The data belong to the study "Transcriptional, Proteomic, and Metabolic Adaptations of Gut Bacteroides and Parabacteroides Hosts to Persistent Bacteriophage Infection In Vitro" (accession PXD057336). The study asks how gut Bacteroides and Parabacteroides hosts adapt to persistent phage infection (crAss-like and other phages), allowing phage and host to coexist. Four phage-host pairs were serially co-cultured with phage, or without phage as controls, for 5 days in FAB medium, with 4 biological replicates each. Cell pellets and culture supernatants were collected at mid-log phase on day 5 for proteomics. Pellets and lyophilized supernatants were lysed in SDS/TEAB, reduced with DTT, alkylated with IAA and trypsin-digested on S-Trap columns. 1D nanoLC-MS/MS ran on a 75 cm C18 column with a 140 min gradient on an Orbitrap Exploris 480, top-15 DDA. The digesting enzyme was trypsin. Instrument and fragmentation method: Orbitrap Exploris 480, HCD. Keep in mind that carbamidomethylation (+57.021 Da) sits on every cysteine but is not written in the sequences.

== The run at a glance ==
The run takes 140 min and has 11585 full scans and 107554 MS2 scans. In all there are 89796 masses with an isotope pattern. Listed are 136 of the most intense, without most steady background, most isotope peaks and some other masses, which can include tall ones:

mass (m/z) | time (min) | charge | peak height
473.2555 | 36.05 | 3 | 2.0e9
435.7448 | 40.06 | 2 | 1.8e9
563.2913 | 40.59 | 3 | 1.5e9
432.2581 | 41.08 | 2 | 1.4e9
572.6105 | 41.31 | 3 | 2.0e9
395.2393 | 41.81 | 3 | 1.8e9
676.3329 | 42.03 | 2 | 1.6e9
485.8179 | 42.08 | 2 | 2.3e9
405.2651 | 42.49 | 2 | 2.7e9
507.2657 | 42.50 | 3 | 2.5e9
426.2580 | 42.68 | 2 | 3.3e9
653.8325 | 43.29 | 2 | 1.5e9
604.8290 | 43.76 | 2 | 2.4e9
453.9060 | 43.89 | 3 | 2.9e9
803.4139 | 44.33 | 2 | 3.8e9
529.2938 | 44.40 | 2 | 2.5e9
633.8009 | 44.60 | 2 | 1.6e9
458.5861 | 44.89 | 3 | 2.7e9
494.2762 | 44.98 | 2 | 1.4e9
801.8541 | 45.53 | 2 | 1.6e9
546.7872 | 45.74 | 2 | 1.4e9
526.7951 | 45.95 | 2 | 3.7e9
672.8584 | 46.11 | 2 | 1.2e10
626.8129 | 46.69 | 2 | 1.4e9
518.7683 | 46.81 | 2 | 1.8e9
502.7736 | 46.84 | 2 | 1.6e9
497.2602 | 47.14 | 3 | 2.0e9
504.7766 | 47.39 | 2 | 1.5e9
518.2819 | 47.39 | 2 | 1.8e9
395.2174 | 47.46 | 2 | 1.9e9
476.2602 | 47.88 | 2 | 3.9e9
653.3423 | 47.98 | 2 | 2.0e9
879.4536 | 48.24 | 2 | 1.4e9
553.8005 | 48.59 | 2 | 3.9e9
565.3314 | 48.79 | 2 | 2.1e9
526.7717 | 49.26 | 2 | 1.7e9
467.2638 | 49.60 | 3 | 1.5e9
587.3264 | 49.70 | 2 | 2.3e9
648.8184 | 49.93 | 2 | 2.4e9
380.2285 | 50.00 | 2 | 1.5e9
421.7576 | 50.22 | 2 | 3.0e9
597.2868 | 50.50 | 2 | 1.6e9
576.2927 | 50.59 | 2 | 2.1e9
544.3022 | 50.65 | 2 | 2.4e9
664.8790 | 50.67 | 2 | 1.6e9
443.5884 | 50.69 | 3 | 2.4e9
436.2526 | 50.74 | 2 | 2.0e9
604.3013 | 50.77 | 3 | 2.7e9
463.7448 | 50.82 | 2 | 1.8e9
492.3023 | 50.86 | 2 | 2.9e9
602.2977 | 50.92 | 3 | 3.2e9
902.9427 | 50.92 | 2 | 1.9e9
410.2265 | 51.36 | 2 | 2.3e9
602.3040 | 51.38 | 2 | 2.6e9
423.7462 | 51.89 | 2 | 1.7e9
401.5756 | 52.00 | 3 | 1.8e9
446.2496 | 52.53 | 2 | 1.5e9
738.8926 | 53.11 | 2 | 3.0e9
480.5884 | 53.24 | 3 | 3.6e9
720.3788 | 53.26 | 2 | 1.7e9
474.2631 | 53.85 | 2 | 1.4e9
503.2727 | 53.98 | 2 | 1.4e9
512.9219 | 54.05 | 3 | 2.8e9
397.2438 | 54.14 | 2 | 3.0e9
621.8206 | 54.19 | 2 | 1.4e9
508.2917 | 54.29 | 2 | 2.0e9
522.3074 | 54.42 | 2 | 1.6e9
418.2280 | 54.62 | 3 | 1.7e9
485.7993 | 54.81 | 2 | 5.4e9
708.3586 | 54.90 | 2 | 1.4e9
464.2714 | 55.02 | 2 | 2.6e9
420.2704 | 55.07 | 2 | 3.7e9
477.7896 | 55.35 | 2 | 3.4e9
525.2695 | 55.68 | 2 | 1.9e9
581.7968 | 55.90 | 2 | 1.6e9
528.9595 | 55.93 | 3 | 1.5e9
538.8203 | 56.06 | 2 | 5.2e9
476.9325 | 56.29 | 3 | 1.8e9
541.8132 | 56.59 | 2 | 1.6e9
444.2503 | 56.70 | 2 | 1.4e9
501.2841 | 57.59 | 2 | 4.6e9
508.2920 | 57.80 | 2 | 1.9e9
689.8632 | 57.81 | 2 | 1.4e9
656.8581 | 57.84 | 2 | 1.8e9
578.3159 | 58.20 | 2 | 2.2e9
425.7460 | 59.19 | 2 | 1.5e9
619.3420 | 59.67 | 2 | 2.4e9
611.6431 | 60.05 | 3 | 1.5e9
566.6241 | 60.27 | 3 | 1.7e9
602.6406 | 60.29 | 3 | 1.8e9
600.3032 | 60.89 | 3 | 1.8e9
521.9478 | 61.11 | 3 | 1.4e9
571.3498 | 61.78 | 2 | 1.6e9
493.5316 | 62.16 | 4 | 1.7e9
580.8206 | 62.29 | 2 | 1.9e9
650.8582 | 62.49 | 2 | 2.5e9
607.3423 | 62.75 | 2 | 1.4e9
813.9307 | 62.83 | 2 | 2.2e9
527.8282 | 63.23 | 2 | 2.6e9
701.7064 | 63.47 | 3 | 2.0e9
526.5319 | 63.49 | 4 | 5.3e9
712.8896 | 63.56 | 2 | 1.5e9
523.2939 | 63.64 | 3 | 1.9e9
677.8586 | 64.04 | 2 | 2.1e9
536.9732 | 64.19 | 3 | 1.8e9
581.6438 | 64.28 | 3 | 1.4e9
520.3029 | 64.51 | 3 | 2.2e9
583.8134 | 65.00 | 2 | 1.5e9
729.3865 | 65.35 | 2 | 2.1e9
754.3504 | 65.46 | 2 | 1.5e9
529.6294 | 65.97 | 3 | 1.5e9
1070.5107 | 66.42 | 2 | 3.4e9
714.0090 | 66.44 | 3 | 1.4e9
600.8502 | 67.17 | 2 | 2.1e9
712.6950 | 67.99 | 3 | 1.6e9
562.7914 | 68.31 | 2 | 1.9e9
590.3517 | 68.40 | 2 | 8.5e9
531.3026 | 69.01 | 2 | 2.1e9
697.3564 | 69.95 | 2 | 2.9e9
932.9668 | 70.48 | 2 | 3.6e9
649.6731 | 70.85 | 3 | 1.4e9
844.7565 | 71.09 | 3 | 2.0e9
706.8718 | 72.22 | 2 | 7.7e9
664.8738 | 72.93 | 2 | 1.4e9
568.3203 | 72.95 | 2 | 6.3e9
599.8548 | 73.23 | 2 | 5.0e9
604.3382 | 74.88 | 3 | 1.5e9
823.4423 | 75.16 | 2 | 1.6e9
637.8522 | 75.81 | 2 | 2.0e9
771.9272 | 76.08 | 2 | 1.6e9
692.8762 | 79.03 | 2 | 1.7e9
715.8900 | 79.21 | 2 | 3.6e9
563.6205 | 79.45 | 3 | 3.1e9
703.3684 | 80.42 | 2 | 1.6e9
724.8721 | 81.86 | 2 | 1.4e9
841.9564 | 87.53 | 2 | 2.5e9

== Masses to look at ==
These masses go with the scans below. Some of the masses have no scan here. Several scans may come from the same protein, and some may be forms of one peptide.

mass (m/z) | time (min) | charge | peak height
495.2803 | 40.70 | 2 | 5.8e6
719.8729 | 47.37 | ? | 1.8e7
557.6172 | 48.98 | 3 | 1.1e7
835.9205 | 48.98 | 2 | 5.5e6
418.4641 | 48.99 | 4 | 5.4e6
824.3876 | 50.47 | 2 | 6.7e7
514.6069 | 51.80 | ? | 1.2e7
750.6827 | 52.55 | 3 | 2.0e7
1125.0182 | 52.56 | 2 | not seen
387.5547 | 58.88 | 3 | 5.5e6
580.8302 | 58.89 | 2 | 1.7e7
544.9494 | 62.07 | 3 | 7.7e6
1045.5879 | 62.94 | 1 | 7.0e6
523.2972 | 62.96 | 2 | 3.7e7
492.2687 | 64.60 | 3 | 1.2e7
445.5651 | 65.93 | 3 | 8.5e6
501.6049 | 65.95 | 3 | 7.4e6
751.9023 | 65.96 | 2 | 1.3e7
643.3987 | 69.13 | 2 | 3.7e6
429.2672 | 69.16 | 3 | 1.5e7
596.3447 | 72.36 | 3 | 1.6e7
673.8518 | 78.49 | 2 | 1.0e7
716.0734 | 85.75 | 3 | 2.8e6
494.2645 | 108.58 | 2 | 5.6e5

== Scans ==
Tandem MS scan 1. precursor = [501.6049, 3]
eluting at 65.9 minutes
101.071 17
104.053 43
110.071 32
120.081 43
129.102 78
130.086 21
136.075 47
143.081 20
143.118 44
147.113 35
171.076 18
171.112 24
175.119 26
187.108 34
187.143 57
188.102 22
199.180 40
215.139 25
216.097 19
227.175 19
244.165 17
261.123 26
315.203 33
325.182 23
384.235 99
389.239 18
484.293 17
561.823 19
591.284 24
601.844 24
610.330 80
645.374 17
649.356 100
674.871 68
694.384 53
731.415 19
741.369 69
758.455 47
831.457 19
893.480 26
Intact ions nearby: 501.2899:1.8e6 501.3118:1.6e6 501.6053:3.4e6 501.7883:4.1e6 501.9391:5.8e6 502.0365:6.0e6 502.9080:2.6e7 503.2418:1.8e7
Peaks accounted for:
ion	m/z
y1	147.113
y3	389.239
y5	649.356
y5^2	325.182
y7	893.480
b3	384.235
b5	610.330
b6	741.369
y1-H2O	129.102
y1-NH3	130.086
immonium M	104.053
immonium Y	136.075
Peptide matches:
1) RINPEMLPYLEK [99%]
From: Cof-like hydrolase (HMPREF2531_04207, A0A139KWR1, Bacteroides intestinalis)

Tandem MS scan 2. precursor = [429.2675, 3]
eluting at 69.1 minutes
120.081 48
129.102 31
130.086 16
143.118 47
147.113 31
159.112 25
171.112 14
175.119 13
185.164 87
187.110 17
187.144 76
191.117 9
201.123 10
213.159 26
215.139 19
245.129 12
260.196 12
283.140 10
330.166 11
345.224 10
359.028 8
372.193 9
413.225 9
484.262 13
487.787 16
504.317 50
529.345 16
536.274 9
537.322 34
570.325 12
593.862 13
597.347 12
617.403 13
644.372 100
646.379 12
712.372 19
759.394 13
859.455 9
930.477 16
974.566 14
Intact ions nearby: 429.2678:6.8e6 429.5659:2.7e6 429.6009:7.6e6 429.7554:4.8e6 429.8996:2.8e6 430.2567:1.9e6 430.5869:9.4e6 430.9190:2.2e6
Peaks accounted for:
ion	m/z
y1	147.113
y2	260.196
y4	504.317
y5	617.403
y8	974.566
y8^2	487.787
y9^2	537.322
y10^2	593.862
b2	213.159
y1-H2O	129.102
y1-NH3	130.086
a2	185.164
immonium F	120.081
Peptide matches:
1) VIVDNKIPFIK [99%]
From: Erythronate-4-phosphate dehydrogenase (pdxB, A0A6N2X0Z5, Bacteroides intestinalis)
Probable co-eluting peptide: GLSVAFDLATHR, 3+, precursor 429.57. Ions: b2 171.112, y1 175.119, y3 413.225, y4 484.262, y5 597.347, y6 712.372, y8 930.477

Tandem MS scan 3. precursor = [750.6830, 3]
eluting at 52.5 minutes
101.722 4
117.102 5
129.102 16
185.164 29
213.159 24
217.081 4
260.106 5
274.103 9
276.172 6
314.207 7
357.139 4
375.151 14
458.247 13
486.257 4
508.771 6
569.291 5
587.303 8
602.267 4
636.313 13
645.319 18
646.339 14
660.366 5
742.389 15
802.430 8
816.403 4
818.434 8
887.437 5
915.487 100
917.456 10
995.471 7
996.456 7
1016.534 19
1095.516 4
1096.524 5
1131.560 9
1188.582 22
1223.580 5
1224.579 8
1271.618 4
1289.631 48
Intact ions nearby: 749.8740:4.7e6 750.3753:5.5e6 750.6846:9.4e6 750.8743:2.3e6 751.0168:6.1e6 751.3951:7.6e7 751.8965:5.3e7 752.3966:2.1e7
Peaks accounted for:
ion	m/z
y6	646.339
y8	802.430
y9	917.456
y19^2	995.471
b2	260.106
b5	602.267
b7	816.403
b8	887.437
y1-H2O	129.102
Peptide matches:
1) VCADRITASNDEDGVAEAVEK picked at isotope +1 [90%]
From: Cof-like hydrolase (HMPREF2531_04207, A0A139KWR1, Bacteroides intestinalis)

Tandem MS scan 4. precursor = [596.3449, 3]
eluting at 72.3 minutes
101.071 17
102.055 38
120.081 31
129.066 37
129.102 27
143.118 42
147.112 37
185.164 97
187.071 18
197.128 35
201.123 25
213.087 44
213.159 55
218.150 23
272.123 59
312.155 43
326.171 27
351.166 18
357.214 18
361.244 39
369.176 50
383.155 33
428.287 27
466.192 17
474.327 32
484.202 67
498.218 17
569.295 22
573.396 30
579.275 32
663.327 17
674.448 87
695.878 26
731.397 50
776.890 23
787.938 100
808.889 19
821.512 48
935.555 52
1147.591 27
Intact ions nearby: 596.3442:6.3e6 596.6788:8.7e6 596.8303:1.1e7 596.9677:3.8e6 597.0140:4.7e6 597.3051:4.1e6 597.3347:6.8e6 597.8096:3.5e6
Peaks accounted for:
ion	m/z
y1	147.112
y2	218.150
y4	428.287
y13^2	695.878
y14^2	731.397
y15^2	787.938
b2	213.159
y1-H2O	129.102
y2-NH3	201.123
a2	185.164
Peptide matches:
1) IVLASGRPTYGLMPIAK [70%]
2) IVLASGRPTYGLMPLAK [20%]
I/L variants: identical fragment masses.
From: Cof-like hydrolase (HMPREF2531_04207, A0A139KWR1, Bacteroides intestinalis)
Probable co-eluting peptide: AGENFTVITLK, 2+, precursor 596.83. Ions: b2 129.066, y3 361.244, y4 474.327, y5 573.396, y6 674.448, y7 821.512, y8 935.555

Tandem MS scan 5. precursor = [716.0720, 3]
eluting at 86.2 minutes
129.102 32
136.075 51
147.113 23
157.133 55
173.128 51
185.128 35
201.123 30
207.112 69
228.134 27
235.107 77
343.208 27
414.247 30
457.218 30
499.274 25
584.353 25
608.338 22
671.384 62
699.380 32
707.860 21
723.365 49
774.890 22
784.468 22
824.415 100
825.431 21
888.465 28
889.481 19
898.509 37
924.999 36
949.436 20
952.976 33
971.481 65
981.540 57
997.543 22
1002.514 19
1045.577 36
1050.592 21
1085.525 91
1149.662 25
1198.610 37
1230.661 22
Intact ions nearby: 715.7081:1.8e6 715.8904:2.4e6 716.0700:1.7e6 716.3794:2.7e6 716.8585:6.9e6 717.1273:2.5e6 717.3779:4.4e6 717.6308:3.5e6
Peaks accounted for:
ion	m/z
y8	997.543
y8^2	499.274
y15^2	889.481
y16^2	924.999
y17^2	981.540
b2	185.128
b10	1050.592
b11	1149.662
a2	157.133
Peptide matches:
1) AILAEIRPADVPLEQLNQR [90%]
From: Cof-like hydrolase (HMPREF2531_04207, A0A139KWR1, Bacteroides intestinalis)
Probable co-eluting peptide: SIGQFNLSGIAPAR, 2+, precursor 715.89. Ions: b2 201.123, y3 343.208, y4 414.247, y6 584.353, y7 671.384, y8 784.468, y9 898.509, y10 1045.577, y12 1230.661

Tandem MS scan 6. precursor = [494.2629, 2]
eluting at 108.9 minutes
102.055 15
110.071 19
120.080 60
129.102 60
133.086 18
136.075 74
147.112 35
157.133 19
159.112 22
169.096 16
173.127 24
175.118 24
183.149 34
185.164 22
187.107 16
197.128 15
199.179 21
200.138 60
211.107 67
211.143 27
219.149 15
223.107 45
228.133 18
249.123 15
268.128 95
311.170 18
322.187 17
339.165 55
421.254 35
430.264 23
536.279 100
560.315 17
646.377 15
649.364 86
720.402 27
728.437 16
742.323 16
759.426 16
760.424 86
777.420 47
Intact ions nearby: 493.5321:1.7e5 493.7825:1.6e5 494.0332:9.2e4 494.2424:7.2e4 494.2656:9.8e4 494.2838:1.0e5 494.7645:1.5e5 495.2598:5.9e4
Peaks accounted for:
ion	m/z
y1	175.118
y2	322.187
y3	421.254
y4	536.279
y5	649.364
y6	720.402
y7	777.420
b2	211.107
b3	268.128
b4	339.165
a4	311.170
immonium F	120.080
Peptide matches:
1) LN[Ammonia-loss]GALDVFR [75%]
From: Cof-like hydrolase (HMPREF2531_04207, A0A139KWR1, Bacteroides intestinalis), if the peptide is right

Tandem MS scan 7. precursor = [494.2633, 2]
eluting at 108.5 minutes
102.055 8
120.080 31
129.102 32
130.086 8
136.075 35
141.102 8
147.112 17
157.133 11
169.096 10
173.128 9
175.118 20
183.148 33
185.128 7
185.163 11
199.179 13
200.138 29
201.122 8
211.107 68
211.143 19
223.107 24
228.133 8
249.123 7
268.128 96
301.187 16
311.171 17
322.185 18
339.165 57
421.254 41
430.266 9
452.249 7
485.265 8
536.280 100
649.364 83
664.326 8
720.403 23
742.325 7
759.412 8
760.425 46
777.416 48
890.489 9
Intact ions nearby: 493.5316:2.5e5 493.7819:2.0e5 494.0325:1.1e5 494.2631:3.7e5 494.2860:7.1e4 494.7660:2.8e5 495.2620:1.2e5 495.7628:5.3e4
Peaks accounted for:
ion	m/z
y1	175.118
y2	322.185
y3	421.254
y4	536.280
y5	649.364
y6	720.403
y7	777.416
b2	211.107
b3	268.128
b4	339.165
b5	452.249
y7-H2O	759.412
a4	311.171
int AL-CO	157.133
int AL	185.128
immonium F	120.080
Peptide matches:
1) LN[Ammonia-loss]GALDVFR [75%]
From: Cof-like hydrolase (HMPREF2531_04207, A0A139KWR1, Bacteroides intestinalis), if the peptide is right

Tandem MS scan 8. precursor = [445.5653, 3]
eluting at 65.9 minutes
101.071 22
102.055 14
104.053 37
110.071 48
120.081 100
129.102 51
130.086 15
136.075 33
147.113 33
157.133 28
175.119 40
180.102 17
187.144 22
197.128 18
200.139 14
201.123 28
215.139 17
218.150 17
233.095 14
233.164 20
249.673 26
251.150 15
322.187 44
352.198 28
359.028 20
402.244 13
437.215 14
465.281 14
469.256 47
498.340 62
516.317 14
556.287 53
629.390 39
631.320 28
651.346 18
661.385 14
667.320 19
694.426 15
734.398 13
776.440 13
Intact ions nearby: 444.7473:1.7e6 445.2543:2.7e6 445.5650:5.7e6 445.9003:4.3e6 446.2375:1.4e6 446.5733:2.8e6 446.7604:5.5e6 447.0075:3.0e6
Peaks accounted for:
ion	m/z
y1	175.119
y2	322.187
y3	469.256
y4	556.287
b2	215.139
b3	352.198
b4	465.281
b6	651.346
y5-NH3	667.320
b2-H2O	197.128
a2	187.144
int LH	251.150
int HLAD	437.215
immonium Q	101.071
immonium H	110.071
immonium F	120.081
Peptide matches:
1) TLHLADQSFFR [99%]
From: Erythronate-4-phosphate dehydrogenase (pdxB, A0A6N2X0Z5, Bacteroides intestinalis)

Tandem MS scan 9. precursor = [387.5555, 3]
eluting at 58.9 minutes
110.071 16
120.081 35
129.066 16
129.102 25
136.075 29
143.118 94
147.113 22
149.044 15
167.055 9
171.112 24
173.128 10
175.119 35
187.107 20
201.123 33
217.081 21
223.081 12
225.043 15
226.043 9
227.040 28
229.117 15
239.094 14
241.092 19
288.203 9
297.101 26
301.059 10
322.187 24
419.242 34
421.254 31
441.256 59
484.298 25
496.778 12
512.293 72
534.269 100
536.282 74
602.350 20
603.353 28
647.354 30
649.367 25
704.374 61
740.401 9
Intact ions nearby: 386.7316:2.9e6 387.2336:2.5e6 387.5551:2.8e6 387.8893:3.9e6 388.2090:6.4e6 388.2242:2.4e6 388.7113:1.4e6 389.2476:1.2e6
Peaks accounted for:
ion	m/z
y1	175.119
y2	322.187
y3	421.254
y4	536.282
y5	649.367
b4	441.256
b5	512.293
b7	740.401
a5	484.298
immonium F	120.081
Peptide matches:
1) RLNGALDVFR [99%]
From: Cof-like hydrolase (HMPREF2531_04207, A0A139KWR1, Bacteroides intestinalis)
Probable co-eluting peptide: AGLDMLR, 2+, precursor 388.21. Ions: b2 129.066, y2 288.203, y3 419.242, y4 534.269, y5 647.354, y6 704.374

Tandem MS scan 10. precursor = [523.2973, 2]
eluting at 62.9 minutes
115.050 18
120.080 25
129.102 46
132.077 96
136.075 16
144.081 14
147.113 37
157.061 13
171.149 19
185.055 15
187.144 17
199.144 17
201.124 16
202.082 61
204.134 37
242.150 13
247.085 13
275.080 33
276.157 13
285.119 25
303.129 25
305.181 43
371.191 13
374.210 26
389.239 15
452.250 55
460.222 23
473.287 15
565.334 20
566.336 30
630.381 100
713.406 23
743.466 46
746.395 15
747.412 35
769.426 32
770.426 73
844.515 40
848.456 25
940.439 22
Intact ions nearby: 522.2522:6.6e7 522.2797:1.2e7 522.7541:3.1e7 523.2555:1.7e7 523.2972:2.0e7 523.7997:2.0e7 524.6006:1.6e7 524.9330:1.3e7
Peaks accounted for:
ion	m/z
y1	147.113
y2	276.157
y3	389.239
y6	630.381
y7	743.466
y8	844.515
b2	202.082
b3	303.129
y1-H2O	129.102
b2-NH3	185.055
b3-H2O	285.119
int LGA	242.150
Peptide matches:
1) SNTLGALLEK [99%]
From: Cof-like hydrolase (HMPREF2531_04207, A0A139KWR1, Bacteroides intestinalis)
Probable co-eluting peptide: NCGFIFTGK, 2+, precursor 522.25. Ions: y2 204.134, b2 275.080, y3 305.181, y4 452.250, y5 565.334, y7 769.426

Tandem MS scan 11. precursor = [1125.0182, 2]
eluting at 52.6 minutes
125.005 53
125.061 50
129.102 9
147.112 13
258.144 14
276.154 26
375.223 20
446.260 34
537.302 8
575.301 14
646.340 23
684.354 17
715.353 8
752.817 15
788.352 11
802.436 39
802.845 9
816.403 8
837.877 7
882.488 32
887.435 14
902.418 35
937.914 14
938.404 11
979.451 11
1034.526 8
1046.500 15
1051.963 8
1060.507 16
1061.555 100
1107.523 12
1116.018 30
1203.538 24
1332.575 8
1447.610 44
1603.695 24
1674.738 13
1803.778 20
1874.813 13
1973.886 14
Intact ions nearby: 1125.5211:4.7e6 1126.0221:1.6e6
Peaks accounted for:
ion	m/z
y1	147.112
y2	276.154
y3	375.223
y4	446.260
y5	575.301
y6	646.340
y8	802.436
y10	1046.500
b6	715.353
b7	816.403
b8	887.435
b11	1203.538
b12	1332.575
b13	1447.610
b14^2	752.817
b15	1603.695
b16	1674.738
b16^2	837.877
b17	1803.778
b18	1874.813
b18^2	937.914
b19	1973.886
b20^2	1051.963
y1-H2O	129.102
y2-H2O	258.144
p-H2O^2	1116.018
Peptide matches:
1) VCADRITASNDEDGVAEAVEK [99%]
From: Cof-like hydrolase (HMPREF2531_04207, A0A139KWR1, Bacteroides intestinalis)

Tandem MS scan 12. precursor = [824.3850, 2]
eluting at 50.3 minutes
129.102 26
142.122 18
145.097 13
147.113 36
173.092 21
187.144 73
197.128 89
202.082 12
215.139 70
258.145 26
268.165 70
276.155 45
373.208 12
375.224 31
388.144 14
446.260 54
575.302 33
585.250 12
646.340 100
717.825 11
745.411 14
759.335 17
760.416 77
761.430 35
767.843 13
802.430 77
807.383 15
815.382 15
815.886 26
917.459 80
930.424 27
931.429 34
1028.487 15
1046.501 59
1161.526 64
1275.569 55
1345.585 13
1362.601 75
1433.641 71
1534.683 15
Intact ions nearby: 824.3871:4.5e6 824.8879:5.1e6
Against scan 11, the neutral mass is about 601.27 Da lighter. Recurring here: scan 11's y1, y2, y3, y4, y5, y6, y8 and y10. Shifted by that mass: that scan's b7 to 215.139 (b2 here).
Peaks accounted for:
ion	m/z
y1	147.113
y2	276.155
y3	375.224
y4	446.260
y5	575.302
y6	646.340
y7	745.411
y8	802.430
y9	917.459
y10	1046.501
y11	1161.526
y12	1275.569
y13	1362.601
y14	1433.641
y15	1534.683
y15^2	767.843
b2	215.139
b4	373.208
y1-H2O	129.102
y2-H2O	258.145
y10-H2O	1028.487
y13-NH3	1345.585
y15-NH3^2	759.335
b2-H2O	197.128
b3-H2O	268.165
b6-NH3	585.250
a2	187.144
p-H2O^2	815.382
int TA-CO	145.097
int TA	173.092
int SN	202.082
int ASND	388.144
p-H2O^2+i	815.886
Peptide matches:
1) ITASNDEDGVAEAVEK [99%]
From: Cof-like hydrolase (HMPREF2531_04207, A0A139KWR1, Bacteroides intestinalis)

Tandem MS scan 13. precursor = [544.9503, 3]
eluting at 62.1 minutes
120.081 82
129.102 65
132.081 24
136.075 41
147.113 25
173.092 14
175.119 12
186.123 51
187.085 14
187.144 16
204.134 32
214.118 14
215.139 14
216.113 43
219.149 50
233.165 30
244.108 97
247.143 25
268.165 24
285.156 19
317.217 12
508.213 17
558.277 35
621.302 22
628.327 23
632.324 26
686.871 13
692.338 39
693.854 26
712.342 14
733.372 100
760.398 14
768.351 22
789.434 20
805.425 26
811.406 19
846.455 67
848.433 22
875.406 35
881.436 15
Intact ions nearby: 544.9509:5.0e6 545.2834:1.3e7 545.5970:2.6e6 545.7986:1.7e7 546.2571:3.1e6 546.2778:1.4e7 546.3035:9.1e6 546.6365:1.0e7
Peaks accounted for:
ion	m/z
y1	147.113
y2	204.134
y8	768.351
y9	881.436
y11^2	558.277
y14^2	693.854
b2	247.143
y1-H2O	129.102
y2-H2O	186.123
a2	219.149
immonium F	120.081
immonium Y	136.075
Peptide matches:
1) VFIGTPHIAGYSADGK [90%]
From: Erythronate-4-phosphate dehydrogenase (pdxB, A0A6N2X0Z5, Bacteroides intestinalis)
Probable co-eluting peptide: GWITAEDVAK, 2+, precursor 545.28. Ions: b2 244.108, y3 317.217, y6 632.324, y7 733.372, y8 846.455

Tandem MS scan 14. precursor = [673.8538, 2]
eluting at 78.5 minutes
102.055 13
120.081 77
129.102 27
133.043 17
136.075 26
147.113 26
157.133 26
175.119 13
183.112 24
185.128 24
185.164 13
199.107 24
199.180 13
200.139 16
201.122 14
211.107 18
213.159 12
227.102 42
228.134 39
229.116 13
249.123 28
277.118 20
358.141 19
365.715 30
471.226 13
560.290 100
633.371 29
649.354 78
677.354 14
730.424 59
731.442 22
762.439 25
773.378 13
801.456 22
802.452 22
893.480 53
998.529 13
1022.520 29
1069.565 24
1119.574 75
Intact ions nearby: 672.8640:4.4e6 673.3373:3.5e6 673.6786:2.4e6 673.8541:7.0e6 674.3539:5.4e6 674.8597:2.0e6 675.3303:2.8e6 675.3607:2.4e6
Compared with scan 1, this peptide measures about 156.10 Da lighter. Recurring here: that scan's y1, y5 and y7. Shifted by that mass: scan 1's b3 to 228.134 (b2 here).
Peaks accounted for:
ion	m/z
y1	147.113
y5	649.354
y6	762.439
y7	893.480
y8	1022.520
y9	1119.574
y9^2	560.290
b2	228.134
y1-H2O	129.102
b2-NH3	211.107
a2	200.139
int PE-CO	199.107
int PE	227.102
int PEM	358.141
int PEML	471.226
immonium E	102.055
immonium Y	136.075
Peptide matches:
1) INPEMLPYLEK [99%]
From: Cof-like hydrolase (HMPREF2531_04207, A0A139KWR1, Bacteroides intestinalis)

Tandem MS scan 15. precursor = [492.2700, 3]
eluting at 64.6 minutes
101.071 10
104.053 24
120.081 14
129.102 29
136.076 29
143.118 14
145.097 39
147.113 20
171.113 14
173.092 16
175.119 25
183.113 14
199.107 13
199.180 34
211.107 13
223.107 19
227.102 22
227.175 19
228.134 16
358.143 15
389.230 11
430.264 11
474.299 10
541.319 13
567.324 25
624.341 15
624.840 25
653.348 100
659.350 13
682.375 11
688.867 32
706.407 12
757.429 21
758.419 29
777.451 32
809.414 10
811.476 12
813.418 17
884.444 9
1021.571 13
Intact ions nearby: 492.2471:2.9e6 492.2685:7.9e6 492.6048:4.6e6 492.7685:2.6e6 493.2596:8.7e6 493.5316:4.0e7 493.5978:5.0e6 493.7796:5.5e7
Compared with scan 14, this peptide measures about 128.10 Da heavier. Recurring here: scan 14's b2 and y1. Moved by the same mass, divided by the ion's charge: scan 14's y5 to 777.451 (y6 here), y7 to 1021.571 (y8 here), y9^2 to 624.341 (y10^2 here).
Peaks accounted for:
ion	m/z
y1	147.113
y6	777.451
y6^2	389.230
y8	1021.571
y10^2	624.341
b2	228.134
y1-H2O	129.102
b2-NH3	211.107
int PEM	358.143
immonium M	104.053
immonium Y	136.076
Peptide matches:
1) INPEMLPYLEKK [90%]
From: Cof-like hydrolase (HMPREF2531_04207, A0A139KWR1, Bacteroides intestinalis)

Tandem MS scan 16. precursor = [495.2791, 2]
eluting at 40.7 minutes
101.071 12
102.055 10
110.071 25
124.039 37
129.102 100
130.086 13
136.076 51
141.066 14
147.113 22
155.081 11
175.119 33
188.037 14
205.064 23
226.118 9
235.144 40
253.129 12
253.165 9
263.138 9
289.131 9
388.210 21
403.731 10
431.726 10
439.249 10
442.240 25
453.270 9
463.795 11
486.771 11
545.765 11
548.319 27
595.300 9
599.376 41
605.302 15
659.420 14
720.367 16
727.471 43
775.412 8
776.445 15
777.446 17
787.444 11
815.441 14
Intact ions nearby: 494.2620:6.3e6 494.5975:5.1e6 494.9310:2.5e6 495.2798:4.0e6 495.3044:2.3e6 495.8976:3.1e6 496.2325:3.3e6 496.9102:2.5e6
Peaks accounted for:
ion	m/z
y1	175.119
y4	548.319
y6	720.367
b4	442.240
b5	605.302
b7	815.441
b2-NH3	253.165
a7	787.444
p-NH3^2	486.771
immonium Y	136.076
Peptide matches:
1) LRGDYPLR [95%]
From: Erythronate-4-phosphate dehydrogenase (pdxB, A0A6N2X0Z5, Bacteroides intestinalis)

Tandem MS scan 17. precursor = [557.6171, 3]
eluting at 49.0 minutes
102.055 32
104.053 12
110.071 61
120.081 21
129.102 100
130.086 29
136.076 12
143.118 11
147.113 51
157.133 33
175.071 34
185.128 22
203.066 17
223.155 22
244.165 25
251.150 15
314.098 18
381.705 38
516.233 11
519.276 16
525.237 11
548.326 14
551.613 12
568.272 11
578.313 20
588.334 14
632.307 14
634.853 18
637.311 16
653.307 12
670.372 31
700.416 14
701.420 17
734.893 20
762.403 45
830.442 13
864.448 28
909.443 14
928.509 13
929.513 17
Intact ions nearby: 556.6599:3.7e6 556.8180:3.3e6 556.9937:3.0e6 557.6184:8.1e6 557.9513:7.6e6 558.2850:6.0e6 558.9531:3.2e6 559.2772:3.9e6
Peaks accounted for:
ion	m/z
y1	147.113
y6	762.403
y6^2	381.705
y9^2	578.313
y10^2	634.853
y11^2	670.372
y12^2	734.893
b2	203.066
b5	516.233
b8	909.443
b10^2	568.272
y1-H2O	129.102
y1-NH3	130.086
y4-NH3	519.276
b3-H2O	314.098
a2	175.071
p-H2O^3	551.613
int AL-CO	157.133
int AL	185.128
immonium E	102.055
immonium H	110.071
immonium F	120.081
Peptide matches:
1) DSEALKQHPELFEK [99%]
From: Erythronate-4-phosphate dehydrogenase (pdxB, A0A6N2X0Z5, Bacteroides intestinalis)

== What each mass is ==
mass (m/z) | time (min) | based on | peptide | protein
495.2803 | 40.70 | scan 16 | LRGDYPLR | pdxB
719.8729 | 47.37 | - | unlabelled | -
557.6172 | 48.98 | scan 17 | DSEALKQHPELFEK | pdxB
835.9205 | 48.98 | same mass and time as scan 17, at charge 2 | DSEALKQHPELFEK | pdxB
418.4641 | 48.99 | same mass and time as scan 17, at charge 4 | DSEALKQHPELFEK | pdxB
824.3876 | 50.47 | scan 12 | ITASNDEDGVAEAVEK | Cof-like hydrolase (A0A139KWR1)
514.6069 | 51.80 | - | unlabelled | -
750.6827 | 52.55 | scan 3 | VCADRITASNDEDGVAEAVEK picked at isotope +1 | Cof-like hydrolase (A0A139KWR1)
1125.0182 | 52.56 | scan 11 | VCADRITASNDEDGVAEAVEK | Cof-like hydrolase (A0A139KWR1)
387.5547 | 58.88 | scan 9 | RLNGALDVFR | Cof-like hydrolase (A0A139KWR1)
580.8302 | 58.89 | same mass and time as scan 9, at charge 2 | RLNGALDVFR | Cof-like hydrolase (A0A139KWR1)
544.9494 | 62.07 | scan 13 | VFIGTPHIAGYSADGK | pdxB
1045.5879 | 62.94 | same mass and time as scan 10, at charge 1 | SNTLGALLEK | Cof-like hydrolase (A0A139KWR1)
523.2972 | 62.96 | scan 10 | SNTLGALLEK | Cof-like hydrolase (A0A139KWR1)
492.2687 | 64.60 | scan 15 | INPEMLPYLEKK | Cof-like hydrolase (A0A139KWR1)
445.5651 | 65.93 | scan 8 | TLHLADQSFFR | pdxB
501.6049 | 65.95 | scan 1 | RINPEMLPYLEK | Cof-like hydrolase (A0A139KWR1)
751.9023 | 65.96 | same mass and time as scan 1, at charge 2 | RINPEMLPYLEK | Cof-like hydrolase (A0A139KWR1)
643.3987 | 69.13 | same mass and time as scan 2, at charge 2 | VIVDNKIPFIK | pdxB
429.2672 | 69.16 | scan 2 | VIVDNKIPFIK | pdxB
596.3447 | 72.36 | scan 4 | IVLASGRPTYGLMPIAK (I or L uncertain) | Cof-like hydrolase (A0A139KWR1)
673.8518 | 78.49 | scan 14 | INPEMLPYLEK | Cof-like hydrolase (A0A139KWR1)
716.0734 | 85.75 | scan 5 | AILAEIRPADVPLEQLNQR | Cof-like hydrolase (A0A139KWR1)
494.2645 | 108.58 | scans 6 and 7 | LN[Ammonia-loss]GALDVFR (uncertain) | Cof-like hydrolase (A0A139KWR1), if the peptide is right

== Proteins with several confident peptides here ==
- Scans 1, 3, 4, 5, 9, 10, 11, 12, 14 and 15: 9 peptides of Cof-like hydrolase (HMPREF2531_04207, A0A139KWR1, Bacteroides intestinalis). These scans cover residues 39-55, 87-99, 173-182, 198-207 and 246-285 of its 410 residues. Scans 6 and 7 may belong here too.
- Scans 2, 8, 13, 16 and 17: 5 peptides of Erythronate-4-phosphate dehydrogenase (pdxB, A0A6N2X0Z5, Bacteroides intestinalis). These scans cover residues 3-13, 186-196, 249-264 and 315-336 of its 347 residues.